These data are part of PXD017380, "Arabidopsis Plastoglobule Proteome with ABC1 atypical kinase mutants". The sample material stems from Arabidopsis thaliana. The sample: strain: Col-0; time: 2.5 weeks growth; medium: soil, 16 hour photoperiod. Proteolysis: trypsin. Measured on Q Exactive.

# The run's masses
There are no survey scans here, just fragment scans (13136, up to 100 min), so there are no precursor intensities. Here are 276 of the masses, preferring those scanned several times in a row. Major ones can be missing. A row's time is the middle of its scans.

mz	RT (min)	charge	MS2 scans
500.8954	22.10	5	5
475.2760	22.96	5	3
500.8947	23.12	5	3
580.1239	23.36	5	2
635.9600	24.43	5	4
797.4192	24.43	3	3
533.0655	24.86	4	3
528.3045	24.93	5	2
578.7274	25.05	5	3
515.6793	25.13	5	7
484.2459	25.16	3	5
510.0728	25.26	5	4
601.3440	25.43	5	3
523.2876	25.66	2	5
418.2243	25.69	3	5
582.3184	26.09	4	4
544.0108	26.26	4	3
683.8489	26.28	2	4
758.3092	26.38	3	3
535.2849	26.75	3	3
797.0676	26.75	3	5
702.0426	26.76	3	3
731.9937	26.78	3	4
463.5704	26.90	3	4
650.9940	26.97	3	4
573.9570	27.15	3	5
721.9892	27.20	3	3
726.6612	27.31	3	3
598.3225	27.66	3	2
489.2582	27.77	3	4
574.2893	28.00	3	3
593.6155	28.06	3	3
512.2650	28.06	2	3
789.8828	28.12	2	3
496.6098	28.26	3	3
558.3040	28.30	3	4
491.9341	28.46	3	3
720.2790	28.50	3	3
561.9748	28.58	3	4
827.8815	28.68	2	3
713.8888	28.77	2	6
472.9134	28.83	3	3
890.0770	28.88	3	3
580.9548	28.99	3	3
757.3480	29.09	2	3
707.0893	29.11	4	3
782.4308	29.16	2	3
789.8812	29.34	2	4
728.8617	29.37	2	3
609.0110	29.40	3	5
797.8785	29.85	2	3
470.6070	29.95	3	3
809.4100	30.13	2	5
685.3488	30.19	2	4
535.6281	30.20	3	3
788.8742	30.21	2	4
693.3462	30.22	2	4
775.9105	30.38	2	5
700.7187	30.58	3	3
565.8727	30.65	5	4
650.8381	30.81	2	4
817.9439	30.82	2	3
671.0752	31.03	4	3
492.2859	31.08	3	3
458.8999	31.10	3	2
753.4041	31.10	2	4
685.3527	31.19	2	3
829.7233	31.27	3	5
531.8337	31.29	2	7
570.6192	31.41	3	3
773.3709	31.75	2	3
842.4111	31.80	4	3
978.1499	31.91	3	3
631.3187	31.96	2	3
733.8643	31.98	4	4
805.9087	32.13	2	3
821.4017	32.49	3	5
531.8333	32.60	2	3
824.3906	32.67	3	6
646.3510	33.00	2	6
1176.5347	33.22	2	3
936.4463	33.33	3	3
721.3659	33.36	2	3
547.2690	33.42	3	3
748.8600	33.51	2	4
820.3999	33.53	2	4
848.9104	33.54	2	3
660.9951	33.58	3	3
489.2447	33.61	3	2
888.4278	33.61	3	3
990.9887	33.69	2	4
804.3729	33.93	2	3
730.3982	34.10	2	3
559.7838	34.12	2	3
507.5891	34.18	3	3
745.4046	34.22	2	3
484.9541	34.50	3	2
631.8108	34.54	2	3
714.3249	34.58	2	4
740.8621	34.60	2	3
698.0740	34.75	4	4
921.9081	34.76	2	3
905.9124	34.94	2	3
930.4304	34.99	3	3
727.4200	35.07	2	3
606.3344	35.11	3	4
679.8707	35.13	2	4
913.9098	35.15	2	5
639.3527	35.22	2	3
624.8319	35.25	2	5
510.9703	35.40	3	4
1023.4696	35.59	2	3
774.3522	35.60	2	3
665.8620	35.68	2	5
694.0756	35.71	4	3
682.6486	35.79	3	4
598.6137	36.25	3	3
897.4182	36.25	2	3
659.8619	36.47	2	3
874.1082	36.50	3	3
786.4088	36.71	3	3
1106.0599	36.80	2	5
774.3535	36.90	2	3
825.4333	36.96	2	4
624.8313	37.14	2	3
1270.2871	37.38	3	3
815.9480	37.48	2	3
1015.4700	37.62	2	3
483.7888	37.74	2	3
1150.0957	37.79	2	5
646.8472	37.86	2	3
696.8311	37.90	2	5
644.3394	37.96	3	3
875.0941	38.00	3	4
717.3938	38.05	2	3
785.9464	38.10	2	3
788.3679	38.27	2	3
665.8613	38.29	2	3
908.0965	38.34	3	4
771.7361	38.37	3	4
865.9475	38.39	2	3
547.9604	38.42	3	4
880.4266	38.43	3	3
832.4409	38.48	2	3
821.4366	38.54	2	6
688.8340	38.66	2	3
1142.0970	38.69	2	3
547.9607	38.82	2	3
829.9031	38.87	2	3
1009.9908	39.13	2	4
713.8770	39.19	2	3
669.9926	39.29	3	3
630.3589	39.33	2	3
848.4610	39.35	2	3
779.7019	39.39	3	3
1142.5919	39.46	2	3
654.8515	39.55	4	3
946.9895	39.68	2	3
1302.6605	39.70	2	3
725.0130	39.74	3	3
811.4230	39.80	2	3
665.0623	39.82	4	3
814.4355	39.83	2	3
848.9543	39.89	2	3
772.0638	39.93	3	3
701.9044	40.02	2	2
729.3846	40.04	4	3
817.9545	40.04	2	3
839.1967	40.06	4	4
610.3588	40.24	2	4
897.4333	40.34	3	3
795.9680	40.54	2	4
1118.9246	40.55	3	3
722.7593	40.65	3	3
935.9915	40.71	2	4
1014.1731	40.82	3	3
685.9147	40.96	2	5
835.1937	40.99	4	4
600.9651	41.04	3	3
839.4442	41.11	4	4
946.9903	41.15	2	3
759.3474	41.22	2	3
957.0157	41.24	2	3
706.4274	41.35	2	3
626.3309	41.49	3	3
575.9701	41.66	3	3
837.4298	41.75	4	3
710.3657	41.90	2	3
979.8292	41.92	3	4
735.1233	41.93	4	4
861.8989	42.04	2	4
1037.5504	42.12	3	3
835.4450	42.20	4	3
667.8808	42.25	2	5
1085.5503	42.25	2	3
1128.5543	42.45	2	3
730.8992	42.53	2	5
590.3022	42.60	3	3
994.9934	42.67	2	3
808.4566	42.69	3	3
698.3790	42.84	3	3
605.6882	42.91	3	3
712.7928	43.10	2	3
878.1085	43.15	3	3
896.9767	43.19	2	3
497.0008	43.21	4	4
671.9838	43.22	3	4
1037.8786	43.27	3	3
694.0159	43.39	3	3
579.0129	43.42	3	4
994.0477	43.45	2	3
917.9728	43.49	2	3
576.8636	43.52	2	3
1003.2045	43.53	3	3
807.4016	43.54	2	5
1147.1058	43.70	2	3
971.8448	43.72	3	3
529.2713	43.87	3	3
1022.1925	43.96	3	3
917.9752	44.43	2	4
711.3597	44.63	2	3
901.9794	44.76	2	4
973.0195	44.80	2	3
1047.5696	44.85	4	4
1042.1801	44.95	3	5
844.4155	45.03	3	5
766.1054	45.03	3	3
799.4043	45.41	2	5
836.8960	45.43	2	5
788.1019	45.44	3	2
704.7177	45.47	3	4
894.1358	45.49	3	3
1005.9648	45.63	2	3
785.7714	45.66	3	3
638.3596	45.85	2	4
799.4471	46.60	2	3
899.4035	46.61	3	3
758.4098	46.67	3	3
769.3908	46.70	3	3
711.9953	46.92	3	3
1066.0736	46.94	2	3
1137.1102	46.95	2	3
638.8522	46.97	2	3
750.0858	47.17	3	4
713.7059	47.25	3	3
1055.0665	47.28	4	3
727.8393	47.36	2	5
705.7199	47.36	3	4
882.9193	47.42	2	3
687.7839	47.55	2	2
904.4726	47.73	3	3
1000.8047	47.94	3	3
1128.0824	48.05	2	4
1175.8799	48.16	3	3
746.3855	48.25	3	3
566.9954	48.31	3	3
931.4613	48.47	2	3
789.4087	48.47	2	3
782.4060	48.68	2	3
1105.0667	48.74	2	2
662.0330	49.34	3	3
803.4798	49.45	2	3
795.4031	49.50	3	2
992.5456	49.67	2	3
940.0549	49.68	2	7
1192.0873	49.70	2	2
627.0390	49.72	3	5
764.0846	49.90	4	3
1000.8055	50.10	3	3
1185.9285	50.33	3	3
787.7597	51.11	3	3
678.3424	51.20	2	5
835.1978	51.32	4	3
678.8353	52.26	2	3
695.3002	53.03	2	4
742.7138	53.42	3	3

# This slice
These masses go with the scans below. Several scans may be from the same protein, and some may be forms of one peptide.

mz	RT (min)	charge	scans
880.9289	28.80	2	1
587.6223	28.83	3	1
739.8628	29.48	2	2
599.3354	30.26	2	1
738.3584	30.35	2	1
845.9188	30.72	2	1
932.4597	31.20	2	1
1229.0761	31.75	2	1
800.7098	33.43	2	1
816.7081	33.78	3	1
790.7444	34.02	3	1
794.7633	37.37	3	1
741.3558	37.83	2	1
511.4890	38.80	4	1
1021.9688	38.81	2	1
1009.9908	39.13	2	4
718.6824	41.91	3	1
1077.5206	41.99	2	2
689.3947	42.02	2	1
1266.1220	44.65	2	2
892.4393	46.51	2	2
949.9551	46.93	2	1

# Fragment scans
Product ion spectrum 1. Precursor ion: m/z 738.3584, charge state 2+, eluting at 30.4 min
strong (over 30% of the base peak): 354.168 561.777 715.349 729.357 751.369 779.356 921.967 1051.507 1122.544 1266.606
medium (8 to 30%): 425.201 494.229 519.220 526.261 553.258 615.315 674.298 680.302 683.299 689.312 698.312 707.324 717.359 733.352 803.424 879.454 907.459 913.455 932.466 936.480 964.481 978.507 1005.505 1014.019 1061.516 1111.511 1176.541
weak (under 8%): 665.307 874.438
First choice: (-17.03)-QLEASGRPESFSGK
Est. probability: 90%
Protein: a variant or close relative of Oxygen-evolving enhancer protein 1-1, chloroplastic (PSBO1, P23321)
Fragment assignments: 354.168 b3, 425.201 b4, 494.229 b5-H2O, 526.261 y10^2, 553.258 y11-NH3^2, 561.777 y11^2, 665.307 b13^2, 729.357 p-H2O^2, 733.352 y7-H2O, 751.369 y7, 907.459 y8, 964.481 y9, 1051.507 y10, 1122.544 y11

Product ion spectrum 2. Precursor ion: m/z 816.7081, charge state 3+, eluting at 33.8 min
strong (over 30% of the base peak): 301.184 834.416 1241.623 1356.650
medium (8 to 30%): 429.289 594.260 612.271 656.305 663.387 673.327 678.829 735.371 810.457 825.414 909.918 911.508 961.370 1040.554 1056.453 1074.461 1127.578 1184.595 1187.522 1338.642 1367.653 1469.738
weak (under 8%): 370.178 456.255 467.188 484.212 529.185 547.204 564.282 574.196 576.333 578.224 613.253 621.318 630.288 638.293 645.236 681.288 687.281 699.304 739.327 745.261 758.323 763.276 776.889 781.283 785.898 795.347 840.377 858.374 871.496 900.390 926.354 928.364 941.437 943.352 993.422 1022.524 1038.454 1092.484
First choice: GTGTANQC(+47.98)PTIDGGSETFSFKPGK
Est. probability: 90%
Protein: Oxygen-evolving enhancer protein 1-1, chloroplastic (PSBO1, P23321)
Fragment assignments: 301.184 y3, 370.178 b5-H2O, 429.289 y4, 456.255 y8^2, 484.212 b6-H2O, 612.271 b7-H2O, 613.253 b7-NH3, 621.318 y12^2, 630.288 b7, 663.387 y6, 678.829 y13^2, 735.371 y14^2, 763.276 b8-H2O, 776.889 y15-H2O^2, 781.283 b8, 785.898 y15^2, 810.457 y7, 825.414 y16-H2O^2, 834.416 y16^2, 909.918 y17^2, 911.508 y8, 961.370 b10-H2O, 1022.524 y9-H2O, 1040.554 y9, 1074.461 b21^2, 1092.484 b11, 1127.578 y10, 1184.595 y11, 1187.522 y23-NH3^2, 1241.623 y12, 1338.642 y13-H2O, 1356.650 y13, 1469.738 y14

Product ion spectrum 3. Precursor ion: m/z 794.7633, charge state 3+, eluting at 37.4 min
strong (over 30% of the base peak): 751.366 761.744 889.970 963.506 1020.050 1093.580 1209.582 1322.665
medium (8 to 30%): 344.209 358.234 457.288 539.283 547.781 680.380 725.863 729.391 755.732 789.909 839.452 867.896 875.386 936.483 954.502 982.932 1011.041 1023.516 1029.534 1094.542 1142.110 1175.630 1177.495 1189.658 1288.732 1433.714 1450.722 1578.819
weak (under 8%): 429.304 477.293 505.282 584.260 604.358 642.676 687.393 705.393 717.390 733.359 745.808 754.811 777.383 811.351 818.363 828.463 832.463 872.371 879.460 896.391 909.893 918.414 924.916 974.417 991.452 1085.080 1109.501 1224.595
First choice: VPFLFTVKQLDASGKPDSFTGK
Est. probability: 99%
Protein: Oxygen-evolving enhancer protein 1-1, chloroplastic (PSBO1, P23321)
Fragment assignments: 457.288 b4, 505.282 internal PFLF, 539.283 y5, 547.781 y11^2, 604.358 b5, 687.393 b6-H2O, 705.393 b6, 725.863 y14^2, 729.391 y20^3, 733.359 y7-H2O, 751.366 y7, 761.744 y21^3, 789.909 y15^2, 839.452 y16^2, 879.460 y8, 889.970 y17^2, 936.483 y9, 954.502 y18-H2O^2, 963.506 y18^2, 1011.041 y19-H2O^2, 1020.050 y19^2, 1023.516 y10, 1085.080 y20-NH3^2, 1093.580 y20^2, 1094.542 y11, 1142.110 y21^2, 1209.582 y12, 1288.732 b11, 1322.665 y13, 1433.714 y14-NH3, 1450.722 y14, 1578.819 y15

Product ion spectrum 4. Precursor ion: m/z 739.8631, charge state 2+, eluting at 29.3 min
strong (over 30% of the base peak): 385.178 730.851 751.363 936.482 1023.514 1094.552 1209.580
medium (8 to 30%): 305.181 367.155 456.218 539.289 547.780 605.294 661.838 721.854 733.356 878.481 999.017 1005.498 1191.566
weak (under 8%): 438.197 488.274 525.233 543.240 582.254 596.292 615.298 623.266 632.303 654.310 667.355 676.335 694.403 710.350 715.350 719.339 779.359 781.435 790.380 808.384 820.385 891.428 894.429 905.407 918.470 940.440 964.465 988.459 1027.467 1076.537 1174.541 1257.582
Relative to scan 3, this peptide measures about 903.56 Da lighter. Recurring here: that scan's y5, y7, y9, y10, y11, y11^2 and y12. Shifted by that mass: scan 3's b11 to 385.178 (b3 here).
First choice: (+27.99)-QLDASGKPDSFTGK
Est. probability: 90%
Protein: Oxygen-evolving enhancer protein 1-1, chloroplastic (PSBO1, P23321)
Fragment assignments: 305.181 y3, 385.178 b3, 438.197 b4-H2O, 525.233 b5-H2O, 539.289 y5, 543.240 b5, 547.780 y11^2, 582.254 b6-H2O, 596.292 y12-H2O^2, 605.294 y12^2, 654.310 y6, 661.838 y13^2, 710.350 b7-H2O, 730.851 p-H2O^2, 733.356 y7-H2O, 751.363 y7, 808.384 b8-NH3, 918.470 y9-H2O, 936.482 y9, 940.440 b9, 1005.498 y10-H2O, 1023.514 y10, 1027.467 b10, 1076.537 y11-H2O, 1094.552 y11, 1174.541 b11, 1191.566 y12-H2O, 1209.580 y12, 1257.582 b12-H2O

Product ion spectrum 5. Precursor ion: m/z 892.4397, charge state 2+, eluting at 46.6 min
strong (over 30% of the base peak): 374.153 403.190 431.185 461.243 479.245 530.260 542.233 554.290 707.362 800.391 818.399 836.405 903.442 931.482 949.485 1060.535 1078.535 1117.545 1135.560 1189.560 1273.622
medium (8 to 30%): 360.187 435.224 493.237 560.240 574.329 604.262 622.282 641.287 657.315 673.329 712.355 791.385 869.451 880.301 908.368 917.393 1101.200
First choice: LTYTLDEIEGPFEVAS
Est. probability: 90%
Protein: Oxygen-evolving enhancer protein 1-1, chloroplastic (PSBO1, P23321)
Fragment assignments: 360.187 b3-H2O, 461.243 b4-H2O, 479.245 b4, 574.329 b5-H2O, 707.362 b6, 818.399 b7-H2O, 836.405 b7, 931.482 b8-H2O, 949.485 b8, 1060.535 b9-H2O, 1078.535 b9, 1117.545 b10-H2O, 1135.560 b10

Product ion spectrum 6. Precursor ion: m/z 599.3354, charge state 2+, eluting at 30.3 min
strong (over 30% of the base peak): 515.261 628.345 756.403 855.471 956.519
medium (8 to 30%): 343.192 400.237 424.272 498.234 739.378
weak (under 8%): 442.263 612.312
First choice: AAVTVQLPGGER
Est. probability: 90%
Protein: Oxygen-evolving enhancer protein 1-1, chloroplastic (PSBO1, P23321) (or a close relative)
Fragment assignments: 442.263 b5, 498.234 y5-NH3, 515.261 y5, 628.345 y6, 739.378 y7-NH3, 756.403 y7, 855.471 y8, 956.519 y9

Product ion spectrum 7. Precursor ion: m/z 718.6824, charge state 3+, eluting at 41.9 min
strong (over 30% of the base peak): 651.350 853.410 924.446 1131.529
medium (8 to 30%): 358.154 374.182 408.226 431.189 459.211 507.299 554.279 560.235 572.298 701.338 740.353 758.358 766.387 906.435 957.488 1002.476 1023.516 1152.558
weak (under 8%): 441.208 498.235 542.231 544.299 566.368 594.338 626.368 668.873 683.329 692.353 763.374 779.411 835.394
First choice: TLDEIEGPFEVASDGSVNFK
Est. probability: 99%
Protein: Oxygen-evolving enhancer protein 1-1, chloroplastic (PSBO1, P23321)
Fragment assignments: 408.226 y3, 459.211 b4, 507.299 y4, 544.299 a5, 554.279 b5-H2O, 572.298 b5, 651.350 y6, 683.329 b6-H2O, 701.338 b6, 740.353 b7-H2O, 758.358 b7, 835.394 y8-H2O, 853.410 y8, 906.435 y9-H2O, 924.446 y9, 1002.476 b9, 1023.516 y10, 1131.529 b10, 1152.558 y11

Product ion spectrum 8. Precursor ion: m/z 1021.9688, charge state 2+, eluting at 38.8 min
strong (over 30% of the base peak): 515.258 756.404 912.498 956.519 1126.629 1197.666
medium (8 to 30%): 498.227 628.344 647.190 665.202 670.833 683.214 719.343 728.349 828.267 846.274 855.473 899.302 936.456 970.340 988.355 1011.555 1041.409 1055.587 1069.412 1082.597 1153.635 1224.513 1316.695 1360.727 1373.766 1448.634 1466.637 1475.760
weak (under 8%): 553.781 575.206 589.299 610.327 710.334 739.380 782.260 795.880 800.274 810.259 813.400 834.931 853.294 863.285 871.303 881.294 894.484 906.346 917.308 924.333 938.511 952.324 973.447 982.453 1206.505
Compared with scan 6, this peptide measures about 845.27 Da heavier. Recurring here: scan 6's y5, y6, y7, y8 and y9.
First choice: EEDGIDYAAVTVQLPGGER, carrying an aluminium ion in place of three protons (+23.958 Da) at an undetermined site
Est. probability: 90%
Protein: Oxygen-evolving enhancer protein 1-1, chloroplastic (PSBO1, P23321) (or a close relative)
Fragment assignments: 498.227 y5-NH3, 515.258 y5, 610.327 y6-H2O, 628.344 y6, 665.202 b6-H2O, 683.214 b6, 739.380 y7-NH3, 756.404 y7, 828.267 b7-H2O, 846.274 b7, 855.473 y8, 899.302 b8-H2O, 917.308 b8, 936.456 y18-H2O^2, 938.511 y9-H2O, 956.519 y9, 970.340 b9-H2O, 988.355 b9, 1055.587 y10, 1069.412 b10-H2O, 1126.629 y11, 1197.666 y12, 1360.727 y13, 1475.760 y14

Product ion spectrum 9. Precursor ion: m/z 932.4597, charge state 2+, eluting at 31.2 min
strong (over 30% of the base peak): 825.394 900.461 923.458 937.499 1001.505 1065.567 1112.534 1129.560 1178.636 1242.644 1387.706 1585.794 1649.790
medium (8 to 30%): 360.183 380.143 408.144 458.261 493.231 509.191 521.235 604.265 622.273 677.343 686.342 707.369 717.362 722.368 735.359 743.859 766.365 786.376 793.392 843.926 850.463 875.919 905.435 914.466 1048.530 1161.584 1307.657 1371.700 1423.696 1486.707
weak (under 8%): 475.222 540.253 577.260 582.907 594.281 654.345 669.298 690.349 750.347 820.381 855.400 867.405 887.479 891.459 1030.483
First choice: LTYDEIQSKTYM(+15.99)EVK
Est. probability: 99%
Protein: Oxygen-evolving enhancer protein 1-1, chloroplastic (PSBO1, P23321) (or a close relative)
Fragment assignments: 380.143 internal TYD, 408.144 internal YDE, 458.261 y4-CH4SO, 475.222 b4-H2O, 493.231 b4, 509.191 internal TYDE, 540.253 internal KTYM(+15.99), 594.281 a5, 604.265 b5-H2O, 622.273 b5, 654.345 y11-CH4SO^2, 677.343 y11-H2O^2, 686.342 y11^2, 735.359 b6, 743.859 y12^2, 786.376 y6, 793.392 y13-CH4SO^2, 825.394 y13^2, 867.405 y14-NH3^2, 875.919 y14^2, 900.461 p-CH4SO^2, 914.466 y7, 923.458 p-H2O^2, 937.499 y8-CH4SO, 1001.505 y8, 1065.567 y9-CH4SO, 1112.534 y9-NH3, 1129.560 y9, 1161.584 b10-H2O, 1242.644 y10, 1371.700 y11, 1486.707 y12, 1649.790 y13

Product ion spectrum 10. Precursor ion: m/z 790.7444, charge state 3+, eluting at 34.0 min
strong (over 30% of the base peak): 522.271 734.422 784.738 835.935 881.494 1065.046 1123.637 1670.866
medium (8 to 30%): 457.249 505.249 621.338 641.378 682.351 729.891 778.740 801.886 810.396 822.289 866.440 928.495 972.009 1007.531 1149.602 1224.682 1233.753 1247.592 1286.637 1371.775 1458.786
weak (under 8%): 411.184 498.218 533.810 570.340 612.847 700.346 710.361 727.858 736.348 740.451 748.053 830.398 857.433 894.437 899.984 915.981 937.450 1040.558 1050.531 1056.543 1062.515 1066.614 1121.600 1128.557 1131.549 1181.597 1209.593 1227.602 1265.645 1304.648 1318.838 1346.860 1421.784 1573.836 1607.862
First choice: QLDASGKPDSFTGK(+57.02)FLVPSYR
Est. probability: 90%
Protein: Oxygen-evolving enhancer protein 1-1, chloroplastic (PSBO1, P23321)
Fragment assignments: 498.218 b5-NH3, 505.249 y4-NH3, 522.271 y4, 533.810 y8^2, 612.847 y10^2, 621.338 y5, 682.351 b7-H2O, 710.361 y19^3, 729.891 y12^2, 734.422 y6, 784.738 p-H2O^3, 810.396 b15-NH3^2, 835.935 y14^2, 866.440 b16-H2O^2, 881.494 y7, 894.437 b9-H2O, 899.984 y15^2, 915.981 b17-H2O^2, 928.495 y16^2, 972.009 y17^2, 1007.531 y18^2, 1065.046 y19^2, 1066.614 y8, 1123.637 y9, 1224.682 y10, 1247.592 b12, 1458.786 y12, 1670.866 y14

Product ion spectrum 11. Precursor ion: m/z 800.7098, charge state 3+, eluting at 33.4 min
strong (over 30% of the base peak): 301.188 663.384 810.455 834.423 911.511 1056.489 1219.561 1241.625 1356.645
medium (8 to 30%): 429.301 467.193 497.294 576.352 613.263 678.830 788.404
Compared with scan 2, the neutral mass is about 47.99 Da lighter. Shared peaks include that scan's y3, y6, y7, y8, y12, y13, y13^2 and y16^2.
First choice: TGTANQC(+57.02)PTIDGGSETFSFKPGK
Est. probability: 90%
Protein: Oxygen-evolving enhancer protein 1-1, chloroplastic (PSBO1, P23321)
Fragment assignments: 301.188 y3, 576.352 y5, 663.384 y6, 678.830 y13^2, 810.455 y7, 834.423 y16^2, 911.511 y8, 1241.625 y12, 1356.645 y13

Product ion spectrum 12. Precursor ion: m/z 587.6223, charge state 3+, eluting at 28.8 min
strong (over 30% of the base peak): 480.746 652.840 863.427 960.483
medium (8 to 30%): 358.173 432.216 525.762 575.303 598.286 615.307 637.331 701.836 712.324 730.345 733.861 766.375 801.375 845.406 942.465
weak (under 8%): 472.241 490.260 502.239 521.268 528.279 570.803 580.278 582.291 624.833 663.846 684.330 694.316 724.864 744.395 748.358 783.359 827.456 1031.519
First choice: ADSVSK(+27.99)NAPPEFQNTK
Est. probability: 15%
Runners-up: (+27.99)-ADSVSKNAPPEFQNTK, 10%; ADS(+27.99)VSKNAPPEFQNTK, 5%; ADSVS(+27.99)KNAPPEFQNTK, 5%
Positional isomers that this scan does not fully resolve.
Protein: Oxygen-evolving enhancer protein 1-1, chloroplastic (PSBO1, P23321), if the peptide is right
Fragment assignments (best match): 358.173 internal SK(+27.99)N, 432.216 y7^2, 480.746 y8^2, 490.260 y4, 598.286 b6-H2O, 637.331 y5, 712.324 b7-H2O, 730.345 b7, 748.358 y6-H2O, 766.375 y6, 783.359 b8-H2O, 801.375 b8, 845.406 y15^2, 863.427 y7, 942.465 y8-H2O, 960.483 y8, 1031.519 y9

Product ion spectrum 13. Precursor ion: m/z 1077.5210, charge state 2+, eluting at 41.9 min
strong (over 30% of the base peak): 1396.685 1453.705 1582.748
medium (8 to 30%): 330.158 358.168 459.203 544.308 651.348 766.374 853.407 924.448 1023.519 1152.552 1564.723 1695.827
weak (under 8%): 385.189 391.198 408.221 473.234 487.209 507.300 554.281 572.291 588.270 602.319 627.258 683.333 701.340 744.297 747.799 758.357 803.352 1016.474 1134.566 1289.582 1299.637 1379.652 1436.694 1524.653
Same neutral mass as scan 7, at another charge and at about the same time. The peaks in common include scan 7's b7, y3, y4, y6, y8, y9, y10 and y11.
First choice: TLDEIEGPFEVASDGSVNFK
Est. probability: 99%
Protein: Oxygen-evolving enhancer protein 1-1, chloroplastic (PSBO1, P23321)
Fragment assignments: 391.198 y3-NH3, 408.221 y3, 459.203 b4, 507.300 y4, 554.281 b5-H2O, 572.291 b5, 651.348 y6, 683.333 b6-H2O, 701.340 b6, 758.357 b7, 766.374 y7, 853.407 y8, 924.448 y9, 1023.519 y10, 1152.552 y11, 1299.637 y12, 1379.652 y13-NH3, 1396.685 y13, 1436.694 y14-NH3, 1453.705 y14, 1564.723 y15-H2O, 1582.748 y15, 1695.827 y16

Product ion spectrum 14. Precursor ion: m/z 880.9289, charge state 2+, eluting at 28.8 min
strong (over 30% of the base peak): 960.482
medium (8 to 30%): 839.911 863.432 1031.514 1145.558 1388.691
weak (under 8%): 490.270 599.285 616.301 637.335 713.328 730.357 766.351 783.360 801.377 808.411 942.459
First choice: ADSVSK(+27.99)NAPPEFQNTK
Est. probability: 35%
Protein: Oxygen-evolving enhancer protein 1-1, chloroplastic (PSBO1, P23321), if the peptide is right
Fragment assignments: 490.270 y4, 599.285 internal PPEFQ, 616.301 b6, 637.335 y5, 713.328 b7-NH3, 783.360 b8-H2O, 801.377 b8, 863.432 y7, 942.459 y8-H2O, 960.482 y8, 1031.514 y9, 1145.558 y10, 1388.691 y12

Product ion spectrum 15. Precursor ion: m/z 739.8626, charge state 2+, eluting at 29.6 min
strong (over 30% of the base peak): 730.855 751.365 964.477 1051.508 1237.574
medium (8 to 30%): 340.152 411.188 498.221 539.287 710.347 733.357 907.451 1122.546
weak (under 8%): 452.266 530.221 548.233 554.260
First choice: QLDASGK(+27.99)PDSFTGK
Est. probability: 90%
Protein: Oxygen-evolving enhancer protein 1-1, chloroplastic (PSBO1, P23321)
Fragment assignments: 340.152 b3-NH3, 411.188 b4-NH3, 498.221 b5-NH3, 539.287 y5, 554.260 b6-H2O, 710.347 b7-H2O, 730.855 p-H2O^2, 733.357 y7-H2O, 751.365 y7, 907.451 y8, 964.477 y9, 1051.508 y10, 1122.546 y11, 1237.574 y12

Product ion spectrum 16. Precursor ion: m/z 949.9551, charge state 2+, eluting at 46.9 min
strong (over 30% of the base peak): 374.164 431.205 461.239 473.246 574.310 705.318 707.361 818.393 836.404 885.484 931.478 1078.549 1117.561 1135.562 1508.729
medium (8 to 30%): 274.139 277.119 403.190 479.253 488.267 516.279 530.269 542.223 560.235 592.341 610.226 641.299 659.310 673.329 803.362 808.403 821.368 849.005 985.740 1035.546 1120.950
Against scan 5, the neutral mass is about 115.03 Da heavier. The peaks in common include scan 5's b4, b6, b7, b9 and b10.
First choice: LTYTLDEIEGPFEVASD
Est. probability: 90%
Protein: Oxygen-evolving enhancer protein 1-1, chloroplastic (PSBO1, P23321)
Fragment assignments: 277.119 internal FE, 461.239 b4-H2O, 473.246 internal PFEV, 479.253 b4, 592.341 b5, 707.361 b6, 803.362 y8-H2O, 818.393 b7-H2O, 821.368 y8, 836.404 b7, 931.478 b8-H2O, 1078.549 b9, 1117.561 b10-H2O, 1135.562 b10, 1508.729 b13

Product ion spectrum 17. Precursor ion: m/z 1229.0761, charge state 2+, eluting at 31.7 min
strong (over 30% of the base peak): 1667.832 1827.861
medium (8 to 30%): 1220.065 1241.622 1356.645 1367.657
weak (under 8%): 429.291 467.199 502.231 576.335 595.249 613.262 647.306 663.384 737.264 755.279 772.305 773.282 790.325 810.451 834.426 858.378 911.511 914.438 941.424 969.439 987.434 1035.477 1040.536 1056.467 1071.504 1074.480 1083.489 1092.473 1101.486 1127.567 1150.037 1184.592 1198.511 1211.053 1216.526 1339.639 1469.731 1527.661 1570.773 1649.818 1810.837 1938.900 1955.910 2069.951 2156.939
Compared with scan 2, the neutral mass is about 9.04 Da heavier. Shared peaks include scan 2's y8, y9, y10, y11, y12, y13, y14 and y16^2. Moved by the same mass, divided by the ion's charge: that scan's b8 to 790.325, y17^2 to 914.438.
First choice: GTGTANQC(+57.02)PTIDGGSETFSFKPGK
Est. probability: 99%
Protein: Oxygen-evolving enhancer protein 1-1, chloroplastic (PSBO1, P23321)
Fragment assignments: 502.231 b6, 613.262 b7-NH3, 663.384 y6, 772.305 b8-H2O, 773.282 b8-NH3, 790.325 b8, 810.451 y7, 834.426 y16^2, 911.511 y8, 914.438 y17^2, 969.439 y18-H2O^2, 1035.477 y19^2, 1040.536 y9, 1083.489 b11-H2O, 1101.486 b11, 1127.567 y10, 1150.037 y22^2, 1184.592 y11, 1198.511 b12-H2O, 1216.526 b12, 1220.065 p-H2O^2, 1241.622 y12, 1339.639 y13-NH3, 1356.645 y13, 1469.731 y14, 1570.773 y15, 1649.818 y16-H2O, 1667.832 y16, 1810.837 y17-NH3, 1827.861 y17, 1938.900 y18-NH3, 1955.910 y18, 2069.951 y19, 2156.939 b21

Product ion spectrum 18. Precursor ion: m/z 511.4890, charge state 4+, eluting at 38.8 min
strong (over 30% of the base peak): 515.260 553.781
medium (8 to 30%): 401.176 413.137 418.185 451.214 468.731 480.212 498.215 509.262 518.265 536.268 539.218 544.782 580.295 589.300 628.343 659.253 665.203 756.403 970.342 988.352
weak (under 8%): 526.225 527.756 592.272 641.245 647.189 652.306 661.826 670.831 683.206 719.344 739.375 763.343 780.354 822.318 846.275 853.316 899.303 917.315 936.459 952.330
First choice: EEDGIDYAAVTVQLPGGER and an aluminium ion in place of three protons (+23.958 Da), position not fixed by the fragments
Est. probability: 40%
Protein: Oxygen-evolving enhancer protein 1-1, chloroplastic (PSBO1, P23321) (or a close relative), if the peptide is right
Fragment assignments: 401.176 y4-NH3, 515.260 y5, 628.343 y6, 665.203 b6-H2O, 683.206 b6, 739.375 y7-NH3, 756.403 y7, 846.275 b7, 899.303 b8-H2O, 917.315 b8, 936.459 y18-H2O^2, 970.342 b9-H2O, 988.352 b9

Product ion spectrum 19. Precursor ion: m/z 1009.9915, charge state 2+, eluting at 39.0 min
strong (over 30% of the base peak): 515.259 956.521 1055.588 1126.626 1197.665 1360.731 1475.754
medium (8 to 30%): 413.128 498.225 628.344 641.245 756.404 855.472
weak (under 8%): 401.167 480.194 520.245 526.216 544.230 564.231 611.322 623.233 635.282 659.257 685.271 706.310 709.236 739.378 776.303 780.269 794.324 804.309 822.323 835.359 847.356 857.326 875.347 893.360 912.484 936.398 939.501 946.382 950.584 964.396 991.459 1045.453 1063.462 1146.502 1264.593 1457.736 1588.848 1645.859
Against scan 8, the neutral mass is about 23.95 Da lighter. Recurring here: that scan's y7, y8, y9, y10, y11, y12, y13 and y14. Shifted by that mass: scan 8's b6 to 659.257, b7 to 822.323, b8 to 893.360, b9 to 964.396.
First choice: EEDGIDYAAVTVQLPGGER
Est. probability: 99%
Protein: Oxygen-evolving enhancer protein 1-1, chloroplastic (PSBO1, P23321) (or a close relative)
Fragment assignments: 401.167 internal DGID, 413.128 b4-H2O, 515.259 y5, 526.216 b5-H2O, 544.230 b5, 611.322 y6-NH3, 628.344 y6, 641.245 b6-H2O, 659.257 b6, 739.378 y7-NH3, 756.404 y7, 794.324 a7, 804.309 b7-H2O, 822.323 b7, 855.472 y8, 875.347 b8-H2O, 893.360 b8, 936.398 a9, 939.501 y9-NH3, 946.382 b9-H2O, 956.521 y9, 964.396 b9, 1045.453 b10-H2O, 1055.588 y10, 1063.462 b10, 1126.626 y11, 1146.502 b11-H2O, 1197.665 y12, 1360.731 y13, 1457.736 y14-H2O, 1475.754 y14, 1588.848 y15, 1645.859 y16

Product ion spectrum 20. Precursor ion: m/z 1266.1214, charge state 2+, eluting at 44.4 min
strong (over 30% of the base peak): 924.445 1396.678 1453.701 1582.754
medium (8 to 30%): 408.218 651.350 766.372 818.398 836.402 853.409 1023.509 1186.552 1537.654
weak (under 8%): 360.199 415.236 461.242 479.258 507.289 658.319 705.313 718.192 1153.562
Compared with scan 13, this peptide measures about 377.20 Da heavier. Recurring here: scan 13's y6, y7, y8, y9, y10, y13, y14 and y15. Moved by the same mass: that scan's b4 to 836.402 (b7 here).
First choice: LTYTLDEIEGPFEVASDGSVNFK
Est. probability: 99%
Protein: Oxygen-evolving enhancer protein 1-1, chloroplastic (PSBO1, P23321)
Fragment assignments: 408.218 y3, 461.242 b4-H2O, 479.258 b4, 507.289 y4, 651.350 y6, 766.372 y7, 818.398 b7-H2O, 836.402 b7, 853.409 y8, 924.445 y9, 1023.509 y10, 1396.678 y13, 1453.701 y14, 1582.754 y15

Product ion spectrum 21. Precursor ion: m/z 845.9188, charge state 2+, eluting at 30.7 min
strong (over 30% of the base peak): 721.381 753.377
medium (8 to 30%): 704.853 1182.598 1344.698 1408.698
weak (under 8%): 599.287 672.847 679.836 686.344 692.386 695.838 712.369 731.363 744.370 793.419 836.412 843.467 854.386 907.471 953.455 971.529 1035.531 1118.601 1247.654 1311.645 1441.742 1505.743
First choice: NAPPEFQNTK(+27.99)LM(+15.99)TR
Est. probability: 55%
Runners-up: NAPPEFQNTKLM(+15.99)T(+27.99)R, 30%
Positional isomers that this scan does not fully resolve.
Protein: Oxygen-evolving enhancer protein 1-1, chloroplastic (PSBO1, P23321)
Fragment assignments (best match): 599.287 internal PPEFQ, 692.386 y5, 704.853 y11^2, 721.381 y12-CH4SO^2, 744.370 y12-H2O^2, 753.377 y12^2, 843.467 y7-CH4SO, 907.471 y7, 971.529 y8-CH4SO, 1035.531 y8, 1118.601 y9-CH4SO, 1182.598 y9, 1311.645 y10, 1344.698 y11-CH4SO, 1408.698 y11, 1441.742 y12-CH4SO, 1505.743 y12

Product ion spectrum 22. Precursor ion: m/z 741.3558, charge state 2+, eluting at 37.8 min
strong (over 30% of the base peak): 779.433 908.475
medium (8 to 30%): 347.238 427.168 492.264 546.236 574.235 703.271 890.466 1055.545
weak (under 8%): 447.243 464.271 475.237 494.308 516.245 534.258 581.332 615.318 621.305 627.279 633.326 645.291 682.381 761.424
First choice: KFC(+47.98)FEPTSFTVK
Est. probability: 30%
Protein: Oxygen-evolving enhancer protein 1-1, chloroplastic (PSBO1, P23321) (or a close relative), if the peptide is right
Fragment assignments: 427.168 b3, 534.258 internal PTSFT, 574.235 b4, 581.332 y5, 633.326 internal PTSFTV, 682.381 y6, 761.424 y7-H2O, 779.433 y7, 890.466 y8-H2O, 908.475 y8, 1055.545 y9

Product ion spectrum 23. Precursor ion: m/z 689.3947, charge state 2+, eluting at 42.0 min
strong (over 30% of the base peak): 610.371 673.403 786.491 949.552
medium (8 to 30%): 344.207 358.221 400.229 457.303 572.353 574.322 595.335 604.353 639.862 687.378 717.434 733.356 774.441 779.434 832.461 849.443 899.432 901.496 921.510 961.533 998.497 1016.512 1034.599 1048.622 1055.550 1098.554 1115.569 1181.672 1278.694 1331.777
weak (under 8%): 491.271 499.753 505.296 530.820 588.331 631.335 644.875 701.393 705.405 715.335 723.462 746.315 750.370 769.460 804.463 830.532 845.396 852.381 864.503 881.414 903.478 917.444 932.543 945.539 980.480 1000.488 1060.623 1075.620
Relative to scan 3, the neutral mass is about 1004.49 Da lighter. Shared peaks include scan 3's b5 and b6. Shifted by that mass, divided by the ion's charge: scan 3's y15 to 574.322 (y5 here), y21^2 to 639.862 (y11^2 here).
First choice: VPFLFTVKQLDA
Est. probability: 99%
Protein: Oxygen-evolving enhancer protein 1-1, chloroplastic (PSBO1, P23321)
Fragment assignments: 530.820 b9^2, 574.322 y5, 604.353 b5, 631.335 y11-NH3^2, 639.862 y11^2, 644.875 b11^2, 673.403 y6, 687.378 b6-H2O, 705.405 b6, 774.441 y7, 804.463 b7, 903.478 y8-H2O, 921.510 y8, 932.543 b8, 1034.599 y9, 1060.623 b9, 1181.672 y10, 1278.694 y11

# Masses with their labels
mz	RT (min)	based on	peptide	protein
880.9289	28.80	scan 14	ADSVSK(+27.99)NAPPEFQNTK (only a guess)	PSBO1, if the peptide is right
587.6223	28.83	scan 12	ADSVSK(+27.99)NAPPEFQNTK (only a guess)	PSBO1, if the peptide is right
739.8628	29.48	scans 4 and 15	QLDASGK(+27.99)PDSFTGK	PSBO1
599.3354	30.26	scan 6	AAVTVQLPGGER	PSBO1 (or a close relative)
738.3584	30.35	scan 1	(-17.03)-QLEASGRPESFSGK	a variant or close relative of PSBO1
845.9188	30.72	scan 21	NAPPEFQNTK(+27.99)LM(+15.99)TR (site uncertain)	PSBO1
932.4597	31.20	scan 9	LTYDEIQSKTYM(+15.99)EVK	PSBO1 (or a close relative)
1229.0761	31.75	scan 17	GTGTANQC(+57.02)PTIDGGSETFSFKPGK	PSBO1
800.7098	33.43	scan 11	TGTANQC(+57.02)PTIDGGSETFSFKPGK	PSBO1
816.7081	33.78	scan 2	GTGTANQC(+47.98)PTIDGGSETFSFKPGK	PSBO1
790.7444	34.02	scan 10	QLDASGKPDSFTGK(+57.02)FLVPSYR	PSBO1
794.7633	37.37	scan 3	VPFLFTVKQLDASGKPDSFTGK	PSBO1
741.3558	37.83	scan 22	KFC(+47.98)FEPTSFTVK (only a guess)	PSBO1 (or a close relative), if the peptide is right
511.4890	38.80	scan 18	EEDGIDYAAVTVQLPGGER with an aluminium ion in place of three protons (+23.958 Da); the site is not settled (only a guess)	PSBO1 (or a close relative), if the peptide is right
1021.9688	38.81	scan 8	EEDGIDYAAVTVQLPGGER + an aluminium ion in place of three protons (+23.958 Da) (site open)	PSBO1 (or a close relative)
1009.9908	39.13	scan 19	EEDGIDYAAVTVQLPGGER	PSBO1 (or a close relative)
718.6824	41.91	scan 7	TLDEIEGPFEVASDGSVNFK	PSBO1
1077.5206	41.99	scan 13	TLDEIEGPFEVASDGSVNFK	PSBO1
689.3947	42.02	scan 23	VPFLFTVKQLDA	PSBO1
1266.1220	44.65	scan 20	LTYTLDEIEGPFEVASDGSVNFK	PSBO1
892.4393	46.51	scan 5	LTYTLDEIEGPFEVAS	PSBO1
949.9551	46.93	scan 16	LTYTLDEIEGPFEVASD	PSBO1

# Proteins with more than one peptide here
- Scans 1, 2, 3, 4, 5, 6, 7, 8, 9, 10, 11, 13, 15, 16, 17, 19, 20, 21 and 23: 15 peptides of Oxygen-evolving enhancer protein 1-1, chloroplastic (PSBO1, P23321) or of its close relatives. Scans 12, 14, 18 and 22 may belong here too.